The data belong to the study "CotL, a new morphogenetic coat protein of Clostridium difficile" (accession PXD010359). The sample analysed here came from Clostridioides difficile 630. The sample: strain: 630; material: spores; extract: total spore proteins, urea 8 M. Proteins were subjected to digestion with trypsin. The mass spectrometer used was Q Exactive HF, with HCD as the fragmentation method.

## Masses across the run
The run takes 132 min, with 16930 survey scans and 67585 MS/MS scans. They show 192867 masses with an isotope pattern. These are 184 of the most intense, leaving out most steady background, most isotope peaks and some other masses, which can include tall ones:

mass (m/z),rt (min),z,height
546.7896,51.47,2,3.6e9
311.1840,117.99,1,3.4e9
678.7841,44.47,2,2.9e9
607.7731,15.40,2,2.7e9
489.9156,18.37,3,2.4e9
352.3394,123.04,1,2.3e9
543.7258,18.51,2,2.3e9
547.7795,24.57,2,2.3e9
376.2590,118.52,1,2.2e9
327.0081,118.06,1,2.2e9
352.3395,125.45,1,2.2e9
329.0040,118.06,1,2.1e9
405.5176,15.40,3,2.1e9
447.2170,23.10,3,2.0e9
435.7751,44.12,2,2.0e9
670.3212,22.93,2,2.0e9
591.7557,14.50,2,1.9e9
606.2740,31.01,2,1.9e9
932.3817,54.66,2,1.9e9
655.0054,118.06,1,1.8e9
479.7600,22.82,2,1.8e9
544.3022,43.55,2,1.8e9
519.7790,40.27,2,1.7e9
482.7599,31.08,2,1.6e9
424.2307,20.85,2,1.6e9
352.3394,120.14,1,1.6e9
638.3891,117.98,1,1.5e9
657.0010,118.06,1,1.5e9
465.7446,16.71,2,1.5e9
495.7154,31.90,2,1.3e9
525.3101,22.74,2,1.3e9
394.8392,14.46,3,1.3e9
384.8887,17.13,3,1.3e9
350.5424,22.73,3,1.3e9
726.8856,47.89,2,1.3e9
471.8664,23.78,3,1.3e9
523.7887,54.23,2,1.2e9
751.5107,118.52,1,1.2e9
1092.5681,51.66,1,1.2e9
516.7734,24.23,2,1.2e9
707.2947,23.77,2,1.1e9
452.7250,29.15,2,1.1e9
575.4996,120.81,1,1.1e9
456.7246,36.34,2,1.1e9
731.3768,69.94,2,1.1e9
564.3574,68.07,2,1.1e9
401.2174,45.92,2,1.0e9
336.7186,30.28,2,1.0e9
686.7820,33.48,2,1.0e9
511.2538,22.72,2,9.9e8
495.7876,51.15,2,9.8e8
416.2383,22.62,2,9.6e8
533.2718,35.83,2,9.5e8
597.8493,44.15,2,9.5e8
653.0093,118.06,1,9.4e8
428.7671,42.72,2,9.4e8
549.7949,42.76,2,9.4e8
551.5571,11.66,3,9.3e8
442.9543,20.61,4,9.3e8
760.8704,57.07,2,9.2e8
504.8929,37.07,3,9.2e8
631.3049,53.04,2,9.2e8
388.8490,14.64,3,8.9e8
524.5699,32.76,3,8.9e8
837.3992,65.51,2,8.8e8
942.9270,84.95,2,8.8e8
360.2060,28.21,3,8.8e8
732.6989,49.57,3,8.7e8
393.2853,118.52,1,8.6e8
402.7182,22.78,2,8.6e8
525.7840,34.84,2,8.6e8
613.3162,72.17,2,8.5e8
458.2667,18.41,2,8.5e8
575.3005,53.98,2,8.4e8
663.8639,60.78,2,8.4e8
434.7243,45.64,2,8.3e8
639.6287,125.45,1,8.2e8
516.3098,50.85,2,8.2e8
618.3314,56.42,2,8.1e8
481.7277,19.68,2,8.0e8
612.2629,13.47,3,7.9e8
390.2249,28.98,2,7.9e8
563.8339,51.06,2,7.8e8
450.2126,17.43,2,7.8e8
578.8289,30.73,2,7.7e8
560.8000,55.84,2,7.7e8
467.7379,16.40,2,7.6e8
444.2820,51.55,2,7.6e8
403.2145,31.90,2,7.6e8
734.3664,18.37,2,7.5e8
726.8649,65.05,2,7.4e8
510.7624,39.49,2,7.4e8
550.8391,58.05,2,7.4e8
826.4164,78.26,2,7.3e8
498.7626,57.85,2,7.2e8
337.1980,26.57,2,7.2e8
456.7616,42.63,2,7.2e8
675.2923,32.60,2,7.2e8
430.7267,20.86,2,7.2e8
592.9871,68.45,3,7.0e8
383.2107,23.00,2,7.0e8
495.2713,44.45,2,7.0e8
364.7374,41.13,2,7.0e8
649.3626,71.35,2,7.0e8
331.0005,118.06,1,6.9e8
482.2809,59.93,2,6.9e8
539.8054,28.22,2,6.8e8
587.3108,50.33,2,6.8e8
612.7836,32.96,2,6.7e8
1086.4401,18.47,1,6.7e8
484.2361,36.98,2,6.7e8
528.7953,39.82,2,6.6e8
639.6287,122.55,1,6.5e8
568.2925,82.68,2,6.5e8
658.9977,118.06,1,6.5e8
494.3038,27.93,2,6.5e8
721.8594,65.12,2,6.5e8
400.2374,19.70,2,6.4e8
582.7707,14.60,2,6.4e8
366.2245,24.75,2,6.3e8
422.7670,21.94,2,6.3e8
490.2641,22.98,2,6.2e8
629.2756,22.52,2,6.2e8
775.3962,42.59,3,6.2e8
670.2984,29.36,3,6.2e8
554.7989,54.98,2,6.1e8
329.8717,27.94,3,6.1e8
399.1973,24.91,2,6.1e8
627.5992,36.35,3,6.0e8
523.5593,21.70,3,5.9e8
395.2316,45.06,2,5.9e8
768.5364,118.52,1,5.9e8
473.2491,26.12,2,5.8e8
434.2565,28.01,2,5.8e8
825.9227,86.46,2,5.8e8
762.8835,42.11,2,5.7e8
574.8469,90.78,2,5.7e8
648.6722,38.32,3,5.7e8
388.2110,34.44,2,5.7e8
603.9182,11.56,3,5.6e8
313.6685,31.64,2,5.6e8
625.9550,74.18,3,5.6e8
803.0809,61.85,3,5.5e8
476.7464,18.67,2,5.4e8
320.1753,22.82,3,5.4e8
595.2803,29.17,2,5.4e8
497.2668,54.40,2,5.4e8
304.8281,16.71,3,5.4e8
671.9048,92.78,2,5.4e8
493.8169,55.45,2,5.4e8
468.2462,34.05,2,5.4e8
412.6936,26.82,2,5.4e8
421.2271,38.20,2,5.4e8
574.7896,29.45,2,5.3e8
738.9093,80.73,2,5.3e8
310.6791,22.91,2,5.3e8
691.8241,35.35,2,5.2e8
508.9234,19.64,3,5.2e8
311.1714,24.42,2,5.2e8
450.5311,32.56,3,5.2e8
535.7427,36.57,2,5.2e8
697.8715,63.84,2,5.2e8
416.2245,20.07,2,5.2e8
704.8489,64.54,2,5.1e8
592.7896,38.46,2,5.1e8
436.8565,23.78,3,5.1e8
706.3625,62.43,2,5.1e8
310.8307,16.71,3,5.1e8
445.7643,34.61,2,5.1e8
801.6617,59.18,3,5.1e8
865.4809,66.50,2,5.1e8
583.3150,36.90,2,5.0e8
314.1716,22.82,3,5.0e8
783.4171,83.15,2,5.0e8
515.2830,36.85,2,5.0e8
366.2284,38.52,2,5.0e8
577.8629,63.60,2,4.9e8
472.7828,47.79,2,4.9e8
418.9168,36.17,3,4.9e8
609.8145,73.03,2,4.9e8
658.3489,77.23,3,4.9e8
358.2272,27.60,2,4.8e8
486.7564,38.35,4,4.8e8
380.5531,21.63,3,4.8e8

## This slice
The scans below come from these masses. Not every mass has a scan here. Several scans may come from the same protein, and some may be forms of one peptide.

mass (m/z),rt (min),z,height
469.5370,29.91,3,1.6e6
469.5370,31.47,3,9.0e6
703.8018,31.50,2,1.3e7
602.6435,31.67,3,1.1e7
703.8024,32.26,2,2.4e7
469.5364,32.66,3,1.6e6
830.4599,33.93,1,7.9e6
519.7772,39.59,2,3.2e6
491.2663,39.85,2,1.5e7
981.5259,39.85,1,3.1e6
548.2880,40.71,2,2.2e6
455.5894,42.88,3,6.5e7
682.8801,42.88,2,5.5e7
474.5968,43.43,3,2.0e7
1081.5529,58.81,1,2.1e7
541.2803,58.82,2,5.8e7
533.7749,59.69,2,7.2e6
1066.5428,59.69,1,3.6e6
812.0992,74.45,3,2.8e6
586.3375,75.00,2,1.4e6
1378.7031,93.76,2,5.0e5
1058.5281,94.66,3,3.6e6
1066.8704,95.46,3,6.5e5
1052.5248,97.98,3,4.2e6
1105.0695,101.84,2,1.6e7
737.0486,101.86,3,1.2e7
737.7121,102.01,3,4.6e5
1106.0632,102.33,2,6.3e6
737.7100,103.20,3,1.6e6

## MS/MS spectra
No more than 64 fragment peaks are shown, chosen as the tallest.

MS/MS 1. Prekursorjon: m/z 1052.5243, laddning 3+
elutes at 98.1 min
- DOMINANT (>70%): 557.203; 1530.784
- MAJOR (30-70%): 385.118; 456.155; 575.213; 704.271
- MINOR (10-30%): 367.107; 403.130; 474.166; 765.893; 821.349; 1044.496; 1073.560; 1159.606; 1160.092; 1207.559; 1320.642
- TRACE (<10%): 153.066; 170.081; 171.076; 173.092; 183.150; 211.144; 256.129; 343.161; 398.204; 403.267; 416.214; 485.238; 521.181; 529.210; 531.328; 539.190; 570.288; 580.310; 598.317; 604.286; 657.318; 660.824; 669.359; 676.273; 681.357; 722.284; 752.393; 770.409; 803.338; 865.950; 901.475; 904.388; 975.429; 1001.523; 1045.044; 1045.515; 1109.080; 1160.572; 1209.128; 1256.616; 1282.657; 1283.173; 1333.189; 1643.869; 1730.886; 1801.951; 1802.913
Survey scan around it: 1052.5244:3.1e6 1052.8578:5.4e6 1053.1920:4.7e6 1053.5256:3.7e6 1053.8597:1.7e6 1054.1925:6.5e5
Explained peaks: -
Assignment: unassigned

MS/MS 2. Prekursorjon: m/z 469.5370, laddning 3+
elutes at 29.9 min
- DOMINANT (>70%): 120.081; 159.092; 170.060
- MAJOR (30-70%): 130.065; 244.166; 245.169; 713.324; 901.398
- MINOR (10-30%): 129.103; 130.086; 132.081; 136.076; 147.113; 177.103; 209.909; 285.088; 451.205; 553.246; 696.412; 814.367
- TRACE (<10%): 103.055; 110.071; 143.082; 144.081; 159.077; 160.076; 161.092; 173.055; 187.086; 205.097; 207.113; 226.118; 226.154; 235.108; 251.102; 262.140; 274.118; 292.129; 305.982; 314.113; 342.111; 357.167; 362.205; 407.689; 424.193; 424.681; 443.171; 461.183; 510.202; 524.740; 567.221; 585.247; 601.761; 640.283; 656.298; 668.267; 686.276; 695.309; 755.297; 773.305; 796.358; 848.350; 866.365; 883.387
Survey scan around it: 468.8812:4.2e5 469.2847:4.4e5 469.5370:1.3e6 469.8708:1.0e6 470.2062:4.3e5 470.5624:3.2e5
Explained peaks:
147.11 y1 +K
262.14 y2 +D
656.30 y5 +AH[Carbamidomethyl]E
713.32 y6 +G
357.17 y6(2+)
814.37 y7 +T
407.69 y7(2+)
901.40 y8 +S
451.21 y8(2+)
524.74 y9(2+) +F
553.25 y10(2+) +G
129.10 y1-H2O
130.09 y1-NH3
187.09 y3-H2O(2+)
695.31 y6-H2O
796.36 y7-H2O
883.39 y8-H2O
601.76 y11-H2O(2+)
274.12 a2
159.08 int. TG
173.06 int. DG
177.10 int. GF-CO
205.10 int. GF
207.11 int. FS-CO
235.11 int. FS
292.13 int. GFS
424.19 int. TGAH[Carbamidomethyl]
110.07 H immonium
120.08 F immonium
159.09 W immonium
Assignment: WDGFSTGAH[Carbamidomethyl]EDK
Estimated confidence: 0.65
Alternatives: WDGFSTGAHE[Carbamidomethyl]DK, 0.10
Protein: Acyl-CoA dehydrogenase, short-chain specific (acdB, Q188I5), if the peptide is right

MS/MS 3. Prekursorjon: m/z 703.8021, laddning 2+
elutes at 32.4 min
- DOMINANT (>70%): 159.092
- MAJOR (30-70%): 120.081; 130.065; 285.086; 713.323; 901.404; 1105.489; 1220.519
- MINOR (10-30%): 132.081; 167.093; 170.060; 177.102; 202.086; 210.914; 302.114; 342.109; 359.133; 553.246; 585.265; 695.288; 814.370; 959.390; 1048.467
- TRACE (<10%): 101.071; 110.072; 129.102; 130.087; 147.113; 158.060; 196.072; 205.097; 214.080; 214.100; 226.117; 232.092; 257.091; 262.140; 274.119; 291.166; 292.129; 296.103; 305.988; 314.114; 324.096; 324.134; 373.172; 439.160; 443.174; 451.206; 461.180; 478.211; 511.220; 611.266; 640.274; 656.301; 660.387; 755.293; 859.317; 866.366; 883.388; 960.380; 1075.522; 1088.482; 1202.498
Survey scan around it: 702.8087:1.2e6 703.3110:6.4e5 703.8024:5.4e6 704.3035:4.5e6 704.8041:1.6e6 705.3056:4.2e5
Explained peaks:
147.11 y1 +K
262.14 y2 +D
585.27 y4 +H[Carbamidomethyl]E
656.30 y5 +A
713.32 y6 +G
814.37 y7 +T
901.40 y8 +S
451.21 y8(2+)
1048.47 y9 +F
1105.49 y10 +G
553.25 y10(2+)
1220.52 y11 +D
302.11 b2 +WD
359.13 b3 +G
129.10 y1-H2O
130.09 y1-NH3
373.17 y3-H2O
883.39 y8-H2O
274.12 a2
695.29 precursor-NH3(2+)
177.10 int. GF-CO
205.10 int. GF
292.13 int. GFS
439.16 int. H[Carbamidomethyl]ED
110.07 H immonium
120.08 F immonium
159.09 W immonium
Assignment: WDGFSTGAH[Carbamidomethyl]EDK
Estimated confidence: 0.75
Protein: Acyl-CoA dehydrogenase, short-chain specific (acdB, Q188I5), if the peptide is right

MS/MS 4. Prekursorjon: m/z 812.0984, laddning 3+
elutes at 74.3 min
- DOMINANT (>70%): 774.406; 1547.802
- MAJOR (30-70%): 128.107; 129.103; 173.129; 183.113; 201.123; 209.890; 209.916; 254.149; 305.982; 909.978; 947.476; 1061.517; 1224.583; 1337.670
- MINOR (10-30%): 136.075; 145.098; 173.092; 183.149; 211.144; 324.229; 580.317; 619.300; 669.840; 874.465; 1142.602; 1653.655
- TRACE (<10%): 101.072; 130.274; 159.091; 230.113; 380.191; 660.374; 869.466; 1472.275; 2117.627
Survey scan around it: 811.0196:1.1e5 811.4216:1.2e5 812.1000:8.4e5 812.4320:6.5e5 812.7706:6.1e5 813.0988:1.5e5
Explained peaks:
660.37 y5
947.48 y8 +GTE
1061.52 y9 +N
1224.58 y10 +Y
1337.67 y11 +L
1547.80 y13 +PI
874.47 y15(2+) +SL
909.98 y16(2+) +A
201.12 b2 +VT
774.41 b9
129.10 y1-H2O
183.11 b2-H2O
254.15 b3-H2O
869.47 b10-H2O
173.13 a2
145.10 int. TA-CO
173.09 int. TA
183.15 int. LP-CO
211.14 int. LP
230.11 int. TAG
324.23 int. LPI
101.07 Q immonium
136.08 Y immonium
Assignment: VTAGSSLASLPILYNGTEEQKQK
Estimated confidence: 0.90
Protein: Acyl-CoA dehydrogenase, short-chain specific (acdB, Q188I5)

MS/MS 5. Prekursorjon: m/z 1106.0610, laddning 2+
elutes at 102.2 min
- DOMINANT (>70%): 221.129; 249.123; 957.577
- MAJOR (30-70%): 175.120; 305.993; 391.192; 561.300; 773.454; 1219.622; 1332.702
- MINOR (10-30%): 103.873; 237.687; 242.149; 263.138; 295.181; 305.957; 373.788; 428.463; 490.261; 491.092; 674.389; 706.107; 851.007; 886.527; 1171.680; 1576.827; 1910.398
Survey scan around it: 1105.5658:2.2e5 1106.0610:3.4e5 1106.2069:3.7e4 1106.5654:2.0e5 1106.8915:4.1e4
Explained peaks:
175.12 y1 +R
391.19 y3 +TD
490.26 y4 +V
561.30 y5 +A
674.39 y6 +I
773.45 y7 +V
886.53 y8 +I
957.58 y9 +A
1171.68 y11 +DV
249.12 b2 +TF
221.13 a2
Assignment: TFITN[Deamidated]GPFC[Carbamidomethyl]DVAIVIAVTDR at M+1
Estimated confidence: 0.90
Protein: Acyl-CoA dehydrogenase, short-chain specific (acdB, Q188I5)

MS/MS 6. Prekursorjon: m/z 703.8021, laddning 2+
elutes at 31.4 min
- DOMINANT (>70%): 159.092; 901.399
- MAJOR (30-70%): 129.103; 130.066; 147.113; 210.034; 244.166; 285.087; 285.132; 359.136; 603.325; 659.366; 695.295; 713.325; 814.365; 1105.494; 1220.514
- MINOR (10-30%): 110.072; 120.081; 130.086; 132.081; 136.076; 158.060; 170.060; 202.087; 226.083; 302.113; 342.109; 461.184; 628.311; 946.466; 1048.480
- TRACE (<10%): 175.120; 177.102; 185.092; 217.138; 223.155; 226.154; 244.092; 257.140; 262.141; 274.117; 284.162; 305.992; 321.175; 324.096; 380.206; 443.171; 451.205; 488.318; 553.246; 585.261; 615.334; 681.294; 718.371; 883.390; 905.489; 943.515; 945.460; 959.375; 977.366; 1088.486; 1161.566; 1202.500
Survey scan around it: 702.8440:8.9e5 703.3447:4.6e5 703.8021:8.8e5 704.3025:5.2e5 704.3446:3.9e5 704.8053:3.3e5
Explained peaks:
147.11 y1 +K
262.14 y2 +D
585.26 y4 +H[Carbamidomethyl]E
713.33 y6 +GA
814.37 y7 +T
901.40 y8 +S
451.21 y8(2+)
1048.48 y9 +F
1105.49 y10 +G
553.25 y10(2+)
1220.51 y11 +D
302.11 b2 +WD
359.14 b3 +G
129.10 y1-H2O
130.09 y1-NH3
883.39 y8-H2O
1202.50 y11-H2O
274.12 a2
695.30 precursor-NH3(2+)
110.07 H immonium
120.08 F immonium
159.09 W immonium
Assignment: WDGFSTGAH[Carbamidomethyl]EDK
Estimated confidence: 0.65
Alternatives: WDGFSTGAHE[Carbamidomethyl]DK, 0.10
Protein: Acyl-CoA dehydrogenase, short-chain specific (acdB, Q188I5), if the peptide is right

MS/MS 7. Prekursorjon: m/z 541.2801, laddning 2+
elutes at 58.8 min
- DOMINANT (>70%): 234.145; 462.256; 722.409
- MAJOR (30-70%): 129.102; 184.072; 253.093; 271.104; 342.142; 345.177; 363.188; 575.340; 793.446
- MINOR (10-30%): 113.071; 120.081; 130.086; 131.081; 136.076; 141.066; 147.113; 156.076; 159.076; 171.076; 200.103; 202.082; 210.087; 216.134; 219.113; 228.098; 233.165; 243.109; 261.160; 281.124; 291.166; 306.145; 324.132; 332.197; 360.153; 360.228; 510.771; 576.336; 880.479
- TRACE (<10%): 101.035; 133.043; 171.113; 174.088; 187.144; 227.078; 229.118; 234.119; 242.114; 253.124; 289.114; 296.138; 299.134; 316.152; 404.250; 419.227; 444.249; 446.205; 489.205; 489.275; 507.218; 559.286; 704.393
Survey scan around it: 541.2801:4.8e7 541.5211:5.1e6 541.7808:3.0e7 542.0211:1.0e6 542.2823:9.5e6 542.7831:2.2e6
Explained peaks:
147.11 y1 +K
234.15 y2 +S
363.19 y3 +E
462.26 y4 +V
575.34 y5 +I
722.41 y6 +F
793.45 y7 +A
880.48 y8 +S
101.04 b1 +[Carbamyl]-G
202.08 b2 +T
289.11 b3 +S
360.15 b4 +A
507.22 b5 +F
129.10 y1-H2O
130.09 y1-NH3
216.13 y2-H2O
345.18 y3-H2O
444.25 y4-H2O
704.39 y6-H2O
184.07 b2-H2O
271.10 b3-H2O
342.14 b4-H2O
489.21 b5-H2O
174.09 a2
131.08 int. SA-CO
141.07 int. SA-H2O
159.08 int. SA
219.11 int. AF
229.12 int. VE
233.17 int. FI-CO
261.16 int. FI
306.15 int. SAF
316.15 int. VES
332.20 int. AFI
360.23 int. FIV
419.23 int. SAFI
120.08 F immonium
Assignment: [Carbamyl]-GTSAFIVESK
Estimated confidence: 0.90
Protein: Acyl-CoA dehydrogenase, short-chain specific (acdB, Q188I5)

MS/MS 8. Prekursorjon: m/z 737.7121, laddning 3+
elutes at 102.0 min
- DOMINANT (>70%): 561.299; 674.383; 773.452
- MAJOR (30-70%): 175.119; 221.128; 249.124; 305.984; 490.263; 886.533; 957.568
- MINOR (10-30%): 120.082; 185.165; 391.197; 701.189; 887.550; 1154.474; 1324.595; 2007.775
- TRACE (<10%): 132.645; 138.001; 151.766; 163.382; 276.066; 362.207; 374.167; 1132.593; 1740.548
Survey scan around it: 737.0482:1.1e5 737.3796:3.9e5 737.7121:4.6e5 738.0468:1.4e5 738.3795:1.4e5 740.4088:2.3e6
Explained peaks:
175.12 y1 +R
391.20 y3 +TD
490.26 y4 +V
561.30 y5 +A
674.38 y6 +I
773.45 y7 +V
886.53 y8 +I
957.57 y9 +A
249.12 b2 +TF
362.21 b3 +I
1154.47 b10
1324.60 b12 +VA
374.17 y3-NH3
221.13 a2
276.07 int. C[Carbamidomethyl]D
120.08 F immonium
Assignment: TFITN[Deamidated]GPFC[Carbamidomethyl]DVAIVIAVTDR at M+1
Estimated confidence: 0.90
Protein: Acyl-CoA dehydrogenase, short-chain specific (acdB, Q188I5)

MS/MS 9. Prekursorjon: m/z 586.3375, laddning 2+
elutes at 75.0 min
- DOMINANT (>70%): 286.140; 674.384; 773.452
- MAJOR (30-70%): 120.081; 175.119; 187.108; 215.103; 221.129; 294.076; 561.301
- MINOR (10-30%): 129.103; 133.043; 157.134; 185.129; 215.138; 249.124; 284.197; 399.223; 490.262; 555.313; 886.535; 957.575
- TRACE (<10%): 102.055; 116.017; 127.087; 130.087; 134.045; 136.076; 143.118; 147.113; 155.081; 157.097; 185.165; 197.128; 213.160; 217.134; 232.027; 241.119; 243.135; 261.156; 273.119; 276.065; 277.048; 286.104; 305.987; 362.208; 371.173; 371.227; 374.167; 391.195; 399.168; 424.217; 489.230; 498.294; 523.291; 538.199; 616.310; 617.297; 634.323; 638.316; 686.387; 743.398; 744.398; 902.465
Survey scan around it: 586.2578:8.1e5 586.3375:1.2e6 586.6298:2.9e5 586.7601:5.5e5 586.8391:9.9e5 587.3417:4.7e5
Explained peaks:
175.12 y1 +R
391.20 y3 +TD
490.26 y4 +V
561.30 y5 +A
674.38 y6 +I
773.45 y7 +V
886.54 y8 +I
957.58 y9 +A
215.10 b2 +DV
286.14 b3 +A
399.22 b4 +I
498.29 b5 +V
273.12 y2-NH3
374.17 y3-NH3
187.11 a2
371.23 a4
157.13 int. AI-CO
185.13 int. AI
185.17 int. IV-CO
213.16 int. IV
284.20 int. VAI
Assignment: DVAIVIAVTDR
Estimated confidence: 0.99
Protein: Acyl-CoA dehydrogenase, short-chain specific (acdB, Q188I5)

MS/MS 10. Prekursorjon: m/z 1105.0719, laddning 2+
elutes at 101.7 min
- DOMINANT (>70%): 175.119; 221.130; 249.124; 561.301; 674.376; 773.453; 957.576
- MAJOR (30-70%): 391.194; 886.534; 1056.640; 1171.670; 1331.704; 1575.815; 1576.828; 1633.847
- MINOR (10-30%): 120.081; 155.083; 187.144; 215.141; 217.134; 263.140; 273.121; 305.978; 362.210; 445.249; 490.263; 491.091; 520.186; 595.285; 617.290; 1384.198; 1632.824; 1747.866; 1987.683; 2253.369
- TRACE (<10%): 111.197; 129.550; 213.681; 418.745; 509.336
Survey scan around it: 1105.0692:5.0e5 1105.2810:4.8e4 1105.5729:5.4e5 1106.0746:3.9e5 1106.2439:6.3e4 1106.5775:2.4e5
Against scan 9, the neutral mass is about 1037.47 Da heavier. Shared peaks include scan 9's y1, y3, y4, y5, y7, y8 and y9.
Explained peaks:
175.12 y1 +R
391.19 y3 +TD
490.26 y4 +V
561.30 y5 +A
773.45 y7 +VI
886.53 y8 +I
957.58 y9 +A
1056.64 y10 +V
1171.67 y11 +D
1331.70 y12 +C[Carbamidomethyl]
1575.82 y14 +PF
249.12 b2 +TF
362.21 b3 +I
273.12 y2-NH3
445.25 b4-H2O
617.29 b6-NH3
221.13 a2
155.08 int. GP
187.14 int. IT-CO
215.14 int. IT
520.19 int. PFC[Carbamidomethyl]D
120.08 F immonium
1576.83 y14 isotope
Assignment: TFITNGPFC[Carbamidomethyl]DVAIVIAVTDR
Estimated confidence: 0.99
Protein: Acyl-CoA dehydrogenase, short-chain specific (acdB, Q188I5)

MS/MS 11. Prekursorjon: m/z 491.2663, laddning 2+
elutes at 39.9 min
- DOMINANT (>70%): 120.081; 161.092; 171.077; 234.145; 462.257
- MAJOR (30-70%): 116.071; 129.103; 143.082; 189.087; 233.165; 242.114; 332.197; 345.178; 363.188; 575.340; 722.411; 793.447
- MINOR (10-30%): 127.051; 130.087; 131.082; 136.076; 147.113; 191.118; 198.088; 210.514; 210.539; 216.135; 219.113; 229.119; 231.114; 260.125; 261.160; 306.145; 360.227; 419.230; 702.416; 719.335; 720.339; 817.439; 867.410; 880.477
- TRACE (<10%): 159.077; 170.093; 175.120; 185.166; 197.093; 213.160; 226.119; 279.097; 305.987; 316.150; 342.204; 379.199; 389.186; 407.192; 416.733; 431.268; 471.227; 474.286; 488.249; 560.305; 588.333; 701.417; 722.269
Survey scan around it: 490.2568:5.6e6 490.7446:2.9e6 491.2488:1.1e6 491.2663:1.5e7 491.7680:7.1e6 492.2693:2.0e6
Against scan 7, this peptide measures about 100.03 Da lighter. Shared peaks include scan 7's y1, y2, y3, y4, y5, y6, y7 and y8. Shifted by that mass: scan 7's b3 to 189.09 (b2 here), b4 to 260.13 (b3 here), b5 to 407.19 (b4 here).
Explained peaks:
147.11 y1 +K
234.15 y2 +S
363.19 y3 +E
462.26 y4 +V
575.34 y5 +I
722.41 y6 +F
793.45 y7 +A
880.48 y8 +S
189.09 b2 +TS
260.13 b3 +A
407.19 b4 +F
129.10 y1-H2O
130.09 y1-NH3
216.14 y2-H2O
345.18 y3-H2O
171.08 b2-H2O
242.11 b3-H2O
389.19 b4-H2O
161.09 a2
379.20 a4
131.08 int. SA-CO
159.08 int. SA
185.17 int. IV-CO
191.12 int. AF-CO
213.16 int. IV
219.11 int. AF
229.12 int. VE
233.17 int. FI-CO
261.16 int. FI
306.15 int. SAF
316.15 int. VES
332.20 int. AFI
342.20 int. IVE
360.23 int. FIV
419.23 int. SAFI
431.27 int. AFIV
120.08 F immonium
Assignment: TSAFIVESK
Estimated confidence: 0.99
Protein: Acyl-CoA dehydrogenase, short-chain specific (acdB, Q188I5)

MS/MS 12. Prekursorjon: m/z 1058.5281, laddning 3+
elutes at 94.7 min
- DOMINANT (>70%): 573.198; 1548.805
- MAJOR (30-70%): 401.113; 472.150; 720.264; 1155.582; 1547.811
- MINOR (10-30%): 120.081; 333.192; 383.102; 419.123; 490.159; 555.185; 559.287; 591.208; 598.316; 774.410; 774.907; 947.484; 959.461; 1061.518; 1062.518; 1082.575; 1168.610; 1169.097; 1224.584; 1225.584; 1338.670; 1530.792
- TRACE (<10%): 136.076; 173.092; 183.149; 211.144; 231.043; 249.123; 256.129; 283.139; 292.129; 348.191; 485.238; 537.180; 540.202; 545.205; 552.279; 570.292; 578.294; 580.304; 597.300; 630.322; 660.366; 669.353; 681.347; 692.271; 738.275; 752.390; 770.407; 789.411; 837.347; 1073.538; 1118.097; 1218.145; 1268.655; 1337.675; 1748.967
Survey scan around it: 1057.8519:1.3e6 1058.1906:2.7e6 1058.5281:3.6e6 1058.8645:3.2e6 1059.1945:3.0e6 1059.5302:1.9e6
Explained peaks:
660.37 y5
789.41 y6 +E
947.48 y8 +GT
1062.52 y9 +N[Deamidated]
1225.58 y10 +Y
1338.67 y11 +L
1548.81 y13 +PI
774.91 y13(2+)
1082.58 y20(2+)
1118.10 y21(2+) +A
1168.61 y22(2+) +T
1218.15 y23(2+) +V
1530.79 y13-H2O
120.08 F immonium
136.08 Y immonium
Assignment: C[Carbamidomethyl]ASTATFVTAGSSLASLPILYN[Deamidated]GTEEQKQK
Estimated confidence: 0.90
Protein: Acyl-CoA dehydrogenase, short-chain specific (acdB, Q188I5)

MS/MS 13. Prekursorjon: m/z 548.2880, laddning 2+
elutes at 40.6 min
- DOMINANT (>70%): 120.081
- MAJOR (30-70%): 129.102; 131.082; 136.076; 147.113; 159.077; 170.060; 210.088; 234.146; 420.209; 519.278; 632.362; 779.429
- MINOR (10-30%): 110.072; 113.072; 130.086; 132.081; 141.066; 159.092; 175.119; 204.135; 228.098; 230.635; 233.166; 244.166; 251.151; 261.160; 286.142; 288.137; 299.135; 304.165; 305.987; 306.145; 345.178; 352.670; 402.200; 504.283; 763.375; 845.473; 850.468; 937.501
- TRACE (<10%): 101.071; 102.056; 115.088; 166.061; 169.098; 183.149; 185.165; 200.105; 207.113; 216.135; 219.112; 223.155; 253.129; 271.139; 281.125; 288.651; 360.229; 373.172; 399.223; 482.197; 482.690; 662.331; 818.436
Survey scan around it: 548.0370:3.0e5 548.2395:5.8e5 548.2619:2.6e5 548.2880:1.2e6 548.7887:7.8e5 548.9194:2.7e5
Explained peaks:
147.11 y1 +K
234.15 y2 +S
420.21 y3 +E[Carbamidomethyl]
519.28 y4 +V
632.36 y5 +I
779.43 y6 +F
850.47 y7 +A
937.50 y8 +S
159.08 b2 +GT
129.10 y1-H2O
130.09 y1-NH3
216.14 y2-H2O
402.20 y3-H2O
141.07 b2-H2O
228.10 b3-H2O
299.14 b4-H2O
131.08 a2
219.11 int. AF
233.17 int. FI-CO
261.16 int. FI
286.14 int. VE[Carbamidomethyl]
288.14 int. SAF-H2O
306.15 int. SAF
360.23 int. FIV
373.17 int. VE[Carbamidomethyl]S
399.22 int. IVE[Carbamidomethyl]
120.08 F immonium
Assignment: GTSAFIVE[Carbamidomethyl]SK
Estimated confidence: 0.90
Protein: Acyl-CoA dehydrogenase, short-chain specific (acdB, Q188I5)

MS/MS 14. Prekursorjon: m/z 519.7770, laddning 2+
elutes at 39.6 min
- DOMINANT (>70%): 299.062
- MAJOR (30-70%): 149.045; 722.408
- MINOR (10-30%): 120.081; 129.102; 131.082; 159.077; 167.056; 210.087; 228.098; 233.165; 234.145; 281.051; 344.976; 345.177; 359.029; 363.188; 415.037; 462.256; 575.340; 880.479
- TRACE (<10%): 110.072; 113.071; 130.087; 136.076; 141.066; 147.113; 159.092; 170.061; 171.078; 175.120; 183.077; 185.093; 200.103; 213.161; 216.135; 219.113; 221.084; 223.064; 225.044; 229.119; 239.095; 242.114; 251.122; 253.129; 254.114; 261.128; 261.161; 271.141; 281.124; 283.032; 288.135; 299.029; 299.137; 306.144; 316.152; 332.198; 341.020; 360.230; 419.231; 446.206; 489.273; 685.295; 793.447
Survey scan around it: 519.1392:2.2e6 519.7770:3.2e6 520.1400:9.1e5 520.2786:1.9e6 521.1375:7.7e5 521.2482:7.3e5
Relative to scan 13, this peptide measures about 57.02 Da lighter. Shared peaks include scan 13's b2, y1 and y2. Shifted by that mass: that scan's y3 to 363.19, y4 to 462.26, y5 to 575.34, y6 to 722.41, y7 to 793.45.
Explained peaks:
147.11 y1 +K
234.15 y2 +S
363.19 y3 +E
462.26 y4 +V
575.34 y5 +I
722.41 y6 +F
793.45 y7 +A
880.48 y8 +S
159.08 b2 +GT
129.10 y1-H2O
130.09 y1-NH3
216.14 y2-H2O
345.18 y3-H2O
141.07 b2-H2O
228.10 b3-H2O
299.14 b4-H2O
446.21 b5-H2O
131.08 a2
288.14 int. SAF-H2O
306.14 int. SAF
316.15 int. VES
332.20 int. AFI
360.23 int. FIV
419.23 int. SAFI
489.27 int. FIVE
120.08 F immonium
Assignment: GTSAFIVESK
Estimated confidence: 0.99
Protein: Acyl-CoA dehydrogenase, short-chain specific (acdB, Q188I5)

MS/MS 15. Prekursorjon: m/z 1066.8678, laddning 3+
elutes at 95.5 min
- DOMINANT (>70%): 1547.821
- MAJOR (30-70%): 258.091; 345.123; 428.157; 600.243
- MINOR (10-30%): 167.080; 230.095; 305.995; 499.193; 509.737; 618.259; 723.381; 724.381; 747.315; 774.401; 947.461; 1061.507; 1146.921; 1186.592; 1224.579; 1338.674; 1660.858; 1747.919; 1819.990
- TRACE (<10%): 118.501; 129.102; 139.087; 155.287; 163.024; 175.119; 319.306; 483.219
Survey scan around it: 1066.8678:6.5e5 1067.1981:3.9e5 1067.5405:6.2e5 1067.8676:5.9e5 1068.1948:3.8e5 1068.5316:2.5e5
Explained peaks:
947.46 y8
1061.51 y9 +N
1224.58 y10 +Y
1547.82 y13 +PIL
774.40 y13(2+)
1660.86 y14 +L
1747.92 y15 +S
258.09 b2 +[Delta:H(2)C(2)]-C[Carbamidomethyl]A
345.12 b3 +S
618.26 b6 +TAT
129.10 y1-H2O
428.16 b4-H2O
499.19 b5-H2O
600.24 b6-H2O
747.32 b7-H2O
230.10 a2
Assignment: [Delta:H(2)C(2)]-C[Carbamidomethyl]ASTATFVTAGSSLASLPILYNGTEEQKQK
Estimated confidence: 0.40
Protein: Acyl-CoA dehydrogenase, short-chain specific (acdB, Q188I5), if the peptide is right

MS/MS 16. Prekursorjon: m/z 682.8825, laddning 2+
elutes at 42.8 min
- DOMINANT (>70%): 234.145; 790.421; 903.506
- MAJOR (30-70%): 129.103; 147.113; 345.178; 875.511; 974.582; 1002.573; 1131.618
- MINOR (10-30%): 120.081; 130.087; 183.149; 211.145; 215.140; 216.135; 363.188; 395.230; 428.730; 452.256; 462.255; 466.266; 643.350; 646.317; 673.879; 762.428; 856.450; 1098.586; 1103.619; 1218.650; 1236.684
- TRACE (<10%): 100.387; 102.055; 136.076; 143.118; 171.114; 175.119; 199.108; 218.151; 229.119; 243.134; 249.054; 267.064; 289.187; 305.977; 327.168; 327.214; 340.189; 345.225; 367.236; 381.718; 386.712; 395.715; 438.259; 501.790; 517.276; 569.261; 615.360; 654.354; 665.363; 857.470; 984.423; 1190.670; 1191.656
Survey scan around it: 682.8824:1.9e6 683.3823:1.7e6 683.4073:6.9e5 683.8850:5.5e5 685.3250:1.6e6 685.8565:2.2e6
Compared with scan 14, the neutral mass is about 326.21 Da heavier. Shared peaks include that scan's y1, y2, y3 and y4.
Explained peaks:
147.11 y1 +K
234.15 y2 +S
363.19 y3 +E
462.26 y4 +V
171.11 b2 +GL
327.21 b3 +R
643.35 b7
790.42 b8 +F
395.72 b8(2+)
903.51 b9 +I
452.26 b9(2+)
1002.57 b10 +V
501.79 b10(2+)
1131.62 b11 +E
1218.65 b12 +S
129.10 y1-H2O
130.09 y1-NH3
216.14 y2-H2O
345.18 y3-H2O
386.71 b8-H2O(2+)
143.12 a2
615.36 a7
762.43 a8
875.51 a9
974.58 a10
1103.62 a11
673.88 precursor-H2O(2+)
229.12 int. VE
102.06 E immonium
120.08 F immonium
Assignment: GLRGTSAFIVESK
Estimated confidence: 0.99
Protein: Acyl-CoA dehydrogenase, short-chain specific (acdB, Q188I5)

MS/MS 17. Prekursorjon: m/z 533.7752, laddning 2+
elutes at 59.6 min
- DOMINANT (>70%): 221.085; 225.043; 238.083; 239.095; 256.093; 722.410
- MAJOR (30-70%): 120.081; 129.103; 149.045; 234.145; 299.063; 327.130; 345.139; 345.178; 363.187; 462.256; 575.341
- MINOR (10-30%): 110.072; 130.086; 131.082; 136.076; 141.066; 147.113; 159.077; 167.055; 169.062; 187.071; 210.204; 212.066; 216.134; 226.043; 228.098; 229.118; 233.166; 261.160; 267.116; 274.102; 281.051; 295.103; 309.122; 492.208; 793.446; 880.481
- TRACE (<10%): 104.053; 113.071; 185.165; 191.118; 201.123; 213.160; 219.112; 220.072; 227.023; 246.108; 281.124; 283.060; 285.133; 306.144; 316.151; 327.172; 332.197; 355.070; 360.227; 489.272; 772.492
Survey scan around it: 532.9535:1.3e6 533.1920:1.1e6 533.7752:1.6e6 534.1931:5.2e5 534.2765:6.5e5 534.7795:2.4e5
Relative to scan 14, the neutral mass is about 28.00 Da heavier. Shared peaks include scan 14's y1, y2, y3, y4, y5, y6, y7 and y8. Shifted by that mass: that scan's b2 to 187.07.
Explained peaks:
147.11 y1 +K
234.15 y2 +S
363.19 y3 +E
462.26 y4 +V
575.34 y5 +I
722.41 y6 +F
793.45 y7 +A
880.48 y8 +S
187.07 b2 +[Formyl]-GT
274.10 b3 +S
345.14 b4 +A
492.21 b5 +F
129.10 y1-H2O
130.09 y1-NH3
216.13 y2-H2O
345.18 y3-H2O
169.06 b2-H2O
256.09 b3-H2O
327.13 b4-H2O
159.08 a2
246.11 a3
185.17 int. IV-CO
191.12 int. AF-CO
201.12 int. VE-CO
213.16 int. IV
219.11 int. AF
229.12 int. VE
233.17 int. FI-CO
261.16 int. FI
306.14 int. SAF
316.15 int. VES
332.20 int. AFI
360.23 int. FIV
489.27 int. FIVE
120.08 F immonium
Assignment: [Formyl]-GTSAFIVESK
Estimated confidence: 0.90
Protein: Acyl-CoA dehydrogenase, short-chain specific (acdB, Q188I5)

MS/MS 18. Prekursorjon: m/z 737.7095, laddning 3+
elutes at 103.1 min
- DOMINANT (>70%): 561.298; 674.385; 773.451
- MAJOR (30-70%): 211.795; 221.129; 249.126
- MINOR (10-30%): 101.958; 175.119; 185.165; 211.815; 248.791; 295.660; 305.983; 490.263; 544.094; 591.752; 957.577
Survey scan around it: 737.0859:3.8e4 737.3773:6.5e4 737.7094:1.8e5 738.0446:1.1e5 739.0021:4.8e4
Explained peaks:
175.12 y1 +R
490.26 y4 +VTD
561.30 y5 +A
674.39 y6 +I
773.45 y7 +V
957.58 y9 +AI
249.13 b2 +TF
221.13 a2
Assignment: TFITN[Deamidated]GPFC[Carbamidomethyl]DVAIVIAVTDR at M+1
Estimated confidence: 0.90
Protein: Acyl-CoA dehydrogenase, short-chain specific (acdB, Q188I5)

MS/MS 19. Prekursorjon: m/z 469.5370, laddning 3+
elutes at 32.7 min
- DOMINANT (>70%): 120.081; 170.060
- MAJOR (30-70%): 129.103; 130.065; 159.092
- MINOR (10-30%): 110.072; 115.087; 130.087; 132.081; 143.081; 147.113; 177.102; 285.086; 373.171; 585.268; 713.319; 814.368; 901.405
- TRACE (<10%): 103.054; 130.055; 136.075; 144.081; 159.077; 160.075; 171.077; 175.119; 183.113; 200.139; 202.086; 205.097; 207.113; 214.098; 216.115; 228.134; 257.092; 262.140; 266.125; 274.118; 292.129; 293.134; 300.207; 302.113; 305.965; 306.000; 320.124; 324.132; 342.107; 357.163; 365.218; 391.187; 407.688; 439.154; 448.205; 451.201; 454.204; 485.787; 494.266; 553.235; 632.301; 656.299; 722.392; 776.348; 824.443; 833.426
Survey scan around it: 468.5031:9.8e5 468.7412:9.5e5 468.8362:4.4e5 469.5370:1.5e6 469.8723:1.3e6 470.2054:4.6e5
Explained peaks:
147.11 y1 +K
262.14 y2 +D
391.19 y3 +E
585.27 y4 +H[Carbamidomethyl]
293.13 y4(2+)
656.30 y5 +A
713.32 y6 +G
357.16 y6(2+)
814.37 y7 +T
407.69 y7(2+)
901.41 y8 +S
451.20 y8(2+)
302.11 b2 +WD
129.10 y1-H2O
130.09 y1-NH3
373.17 y3-H2O
274.12 a2
159.08 int. TG
177.10 int. GF-CO
205.10 int. GF
266.13 int. AH[Carbamidomethyl]
292.13 int. GFS
320.12 int. DGF
324.13 int. H[Carbamidomethyl]E
439.15 int. H[Carbamidomethyl]ED
110.07 H immonium
120.08 F immonium
159.09 W immonium
Assignment: WDGFSTGAH[Carbamidomethyl]EDK
Estimated confidence: 0.70
Protein: Acyl-CoA dehydrogenase, short-chain specific (acdB, Q188I5), if the peptide is right

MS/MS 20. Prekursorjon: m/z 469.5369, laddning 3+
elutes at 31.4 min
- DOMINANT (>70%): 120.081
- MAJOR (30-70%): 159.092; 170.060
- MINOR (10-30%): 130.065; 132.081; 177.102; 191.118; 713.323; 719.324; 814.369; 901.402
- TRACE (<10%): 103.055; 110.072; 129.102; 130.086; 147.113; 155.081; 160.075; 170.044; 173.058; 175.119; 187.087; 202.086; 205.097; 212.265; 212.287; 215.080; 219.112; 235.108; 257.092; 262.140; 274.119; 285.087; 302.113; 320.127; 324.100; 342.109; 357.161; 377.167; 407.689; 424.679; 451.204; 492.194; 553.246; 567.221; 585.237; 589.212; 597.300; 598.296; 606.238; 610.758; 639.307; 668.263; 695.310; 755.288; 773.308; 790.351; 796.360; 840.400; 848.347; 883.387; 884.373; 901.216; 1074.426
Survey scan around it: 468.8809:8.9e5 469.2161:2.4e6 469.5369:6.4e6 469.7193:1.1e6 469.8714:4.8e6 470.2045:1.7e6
Explained peaks:
147.11 y1 +K
262.14 y2 +D
713.32 y6
357.16 y6(2+)
814.37 y7 +T
407.69 y7(2+)
901.40 y8 +S
451.20 y8(2+)
553.25 y10(2+) +GF
610.76 y11(2+) +D
302.11 b2 +WD
129.10 y1-H2O
130.09 y1-NH3
187.09 y3-H2O(2+)
695.31 y6-H2O
796.36 y7-H2O
883.39 y8-H2O
884.37 y8-NH3
274.12 a2
177.10 int. GF-CO
205.10 int. GF
235.11 int. FS
110.07 H immonium
120.08 F immonium
159.09 W immonium
Assignment: WDGFSTGAH[Carbamidomethyl]EDK
Estimated confidence: 0.65
Alternatives: WDGFSTGAHE[Carbamidomethyl]DK, 0.10
Protein: Acyl-CoA dehydrogenase, short-chain specific (acdB, Q188I5), if the peptide is right

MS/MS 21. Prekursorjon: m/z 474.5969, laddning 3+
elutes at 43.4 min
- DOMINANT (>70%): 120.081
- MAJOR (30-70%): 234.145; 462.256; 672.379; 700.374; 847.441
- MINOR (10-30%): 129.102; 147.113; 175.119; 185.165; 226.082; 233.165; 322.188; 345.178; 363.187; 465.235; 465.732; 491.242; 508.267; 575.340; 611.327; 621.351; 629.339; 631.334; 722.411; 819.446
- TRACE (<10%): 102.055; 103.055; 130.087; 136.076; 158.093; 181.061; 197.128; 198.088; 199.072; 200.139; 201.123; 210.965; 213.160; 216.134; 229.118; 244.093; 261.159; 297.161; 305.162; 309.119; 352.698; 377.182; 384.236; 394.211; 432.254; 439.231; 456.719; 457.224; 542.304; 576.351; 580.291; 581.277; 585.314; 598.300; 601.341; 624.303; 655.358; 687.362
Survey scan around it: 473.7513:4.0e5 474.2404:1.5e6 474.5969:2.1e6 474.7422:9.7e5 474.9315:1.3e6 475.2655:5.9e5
Against scan 16, the neutral mass is about 57.02 Da heavier. Recurring here: scan 16's y1, y2, y3 and y4. Moved by the same mass: scan 16's b3 to 384.24, b7 to 700.37, b8 to 847.44.
Explained peaks:
147.11 y1 +K
234.15 y2 +S
363.19 y3 +E
462.26 y4 +V
575.34 y5 +I
722.41 y6 +F
384.24 b3 +[Carbamidomethyl]-GLR
542.30 b5 +GT
629.34 b6 +S
700.37 b7 +A
847.44 b8 +F
129.10 y1-H2O
130.09 y1-NH3
216.13 y2-H2O
345.18 y3-H2O
611.33 b6-H2O
200.14 a2
601.34 a6
672.38 a7
819.45 a8
185.17 int. IV-CO
201.12 int. VE-CO
213.16 int. IV
229.12 int. VE
233.17 int. FI-CO
261.16 int. FI
102.06 E immonium
120.08 F immonium
Assignment: [Carbamidomethyl]-GLRGTSAFIVESK
Estimated confidence: 0.70
Protein: Acyl-CoA dehydrogenase, short-chain specific (acdB, Q188I5), if the peptide is right

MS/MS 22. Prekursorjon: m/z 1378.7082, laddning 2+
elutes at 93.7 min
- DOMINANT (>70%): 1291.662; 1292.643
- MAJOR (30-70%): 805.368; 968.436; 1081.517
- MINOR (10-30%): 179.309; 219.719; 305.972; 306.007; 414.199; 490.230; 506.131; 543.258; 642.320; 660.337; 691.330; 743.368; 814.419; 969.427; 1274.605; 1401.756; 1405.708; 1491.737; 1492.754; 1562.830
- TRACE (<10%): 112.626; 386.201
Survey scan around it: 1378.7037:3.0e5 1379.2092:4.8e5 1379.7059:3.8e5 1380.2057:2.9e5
Explained peaks:
691.33 y6
805.37 y7 +N
968.44 y8 +Y
1291.66 y11 +PIL
1081.52 b12
1562.83 b17
386.20 y3-H2O
414.20 b5-H2O
660.34 b7-H2O
Assignment: ASTATFVTAGSSLASLPILYNGTEEQK
Estimated confidence: 0.60
Protein: Acyl-CoA dehydrogenase, short-chain specific (acdB, Q188I5), if the peptide is right

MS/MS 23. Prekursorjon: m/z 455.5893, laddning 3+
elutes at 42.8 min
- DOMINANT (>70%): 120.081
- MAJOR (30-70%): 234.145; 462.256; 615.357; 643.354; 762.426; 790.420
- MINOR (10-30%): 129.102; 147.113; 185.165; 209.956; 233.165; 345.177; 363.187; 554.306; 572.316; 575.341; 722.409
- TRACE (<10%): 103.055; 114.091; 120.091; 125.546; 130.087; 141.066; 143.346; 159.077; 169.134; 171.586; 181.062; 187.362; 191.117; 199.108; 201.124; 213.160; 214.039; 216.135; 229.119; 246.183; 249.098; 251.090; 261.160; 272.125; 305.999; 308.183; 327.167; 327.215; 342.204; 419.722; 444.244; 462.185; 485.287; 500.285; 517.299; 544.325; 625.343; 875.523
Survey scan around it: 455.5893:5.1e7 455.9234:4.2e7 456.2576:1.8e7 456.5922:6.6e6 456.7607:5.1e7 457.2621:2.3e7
The same neutral mass as scan 16, in a different charge state and at about the same time. The peaks in common include that scan's b3, b7, b8, y1, y2, y3 and y4.
Explained peaks:
147.11 y1 +K
234.15 y2 +S
363.19 y3 +E
462.26 y4 +V
575.34 y5 +I
722.41 y6 +F
327.22 b3 +GLR
485.29 b5 +GT
572.32 b6 +S
643.35 b7 +A
790.42 b8 +F
129.10 y1-H2O
130.09 y1-NH3
216.14 y2-H2O
345.18 y3-H2O
444.24 y4-H2O
554.31 b6-H2O
625.34 b7-H2O
544.33 a6
615.36 a7
762.43 a8
141.07 int. GT-H2O
159.08 int. GT
185.17 int. IV-CO
201.12 int. VE-CO
213.16 int. IV
229.12 int. VE
233.17 int. FI-CO
261.16 int. FI
342.20 int. IVE
120.08 F immonium
Assignment: GLRGTSAFIVESK
Estimated confidence: 0.99
Protein: Acyl-CoA dehydrogenase, short-chain specific (acdB, Q188I5)

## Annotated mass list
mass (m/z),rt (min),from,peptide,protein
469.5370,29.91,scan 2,WDGFSTGAH[Carbamidomethyl]EDK (uncertain),"acdB, if the peptide is right"
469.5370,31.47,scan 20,WDGFSTGAH[Carbamidomethyl]EDK (uncertain),"acdB, if the peptide is right"
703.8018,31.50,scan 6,WDGFSTGAH[Carbamidomethyl]EDK (uncertain),"acdB, if the peptide is right"
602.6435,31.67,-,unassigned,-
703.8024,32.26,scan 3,WDGFSTGAH[Carbamidomethyl]EDK (uncertain),"acdB, if the peptide is right"
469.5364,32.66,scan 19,WDGFSTGAH[Carbamidomethyl]EDK (uncertain),"acdB, if the peptide is right"
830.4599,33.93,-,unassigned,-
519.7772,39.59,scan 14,GTSAFIVESK,acdB
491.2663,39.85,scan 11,TSAFIVESK,acdB
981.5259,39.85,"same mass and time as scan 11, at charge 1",TSAFIVESK,acdB
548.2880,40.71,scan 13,GTSAFIVE[Carbamidomethyl]SK,acdB
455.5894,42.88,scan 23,GLRGTSAFIVESK,acdB
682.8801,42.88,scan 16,GLRGTSAFIVESK,acdB
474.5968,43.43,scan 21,[Carbamidomethyl]-GLRGTSAFIVESK (uncertain),"acdB, if the peptide is right"
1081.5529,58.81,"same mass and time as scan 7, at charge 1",[Carbamyl]-GTSAFIVESK,acdB
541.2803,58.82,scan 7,[Carbamyl]-GTSAFIVESK,acdB
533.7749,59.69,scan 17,[Formyl]-GTSAFIVESK,acdB
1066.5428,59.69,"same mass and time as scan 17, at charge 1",[Formyl]-GTSAFIVESK,acdB
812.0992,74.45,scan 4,VTAGSSLASLPILYNGTEEQKQK,acdB
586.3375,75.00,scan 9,DVAIVIAVTDR,acdB
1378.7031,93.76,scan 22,ASTATFVTAGSSLASLPILYNGTEEQK (uncertain),"acdB, if the peptide is right"
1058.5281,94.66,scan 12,C[Carbamidomethyl]ASTATFVTAGSSLASLPILYN[Deamidated]GTEEQKQK,acdB
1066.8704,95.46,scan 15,[Delta:H(2)C(2)]-C[Carbamidomethyl]ASTATFVTAGSSLASLPILYNGTEEQKQK (only a guess),"acdB, if the peptide is right"
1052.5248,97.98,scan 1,unassigned,-
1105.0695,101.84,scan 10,TFITNGPFC[Carbamidomethyl]DVAIVIAVTDR,acdB
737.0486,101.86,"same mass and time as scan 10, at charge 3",TFITNGPFC[Carbamidomethyl]DVAIVIAVTDR,acdB
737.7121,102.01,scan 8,TFITN[Deamidated]GPFC[Carbamidomethyl]DVAIVIAVTDR at M+1,acdB
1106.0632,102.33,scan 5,TFITN[Deamidated]GPFC[Carbamidomethyl]DVAIVIAVTDR at M+1,acdB
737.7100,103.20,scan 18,TFITN[Deamidated]GPFC[Carbamidomethyl]DVAIVIAVTDR at M+1,acdB

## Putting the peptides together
- Scans 4, 5, 7, 8, 9, 10, 11, 12, 13, 14, 16, 17, 18 and 23: 7 peptides of Acyl-CoA dehydrogenase, short-chain specific (acdB, Q188I5). These scans cover residues 78-107, 153-172 and 175-187 of its 377 residues. Scans 2, 3, 6, 15, 19, 20, 21 and 22 may belong here too.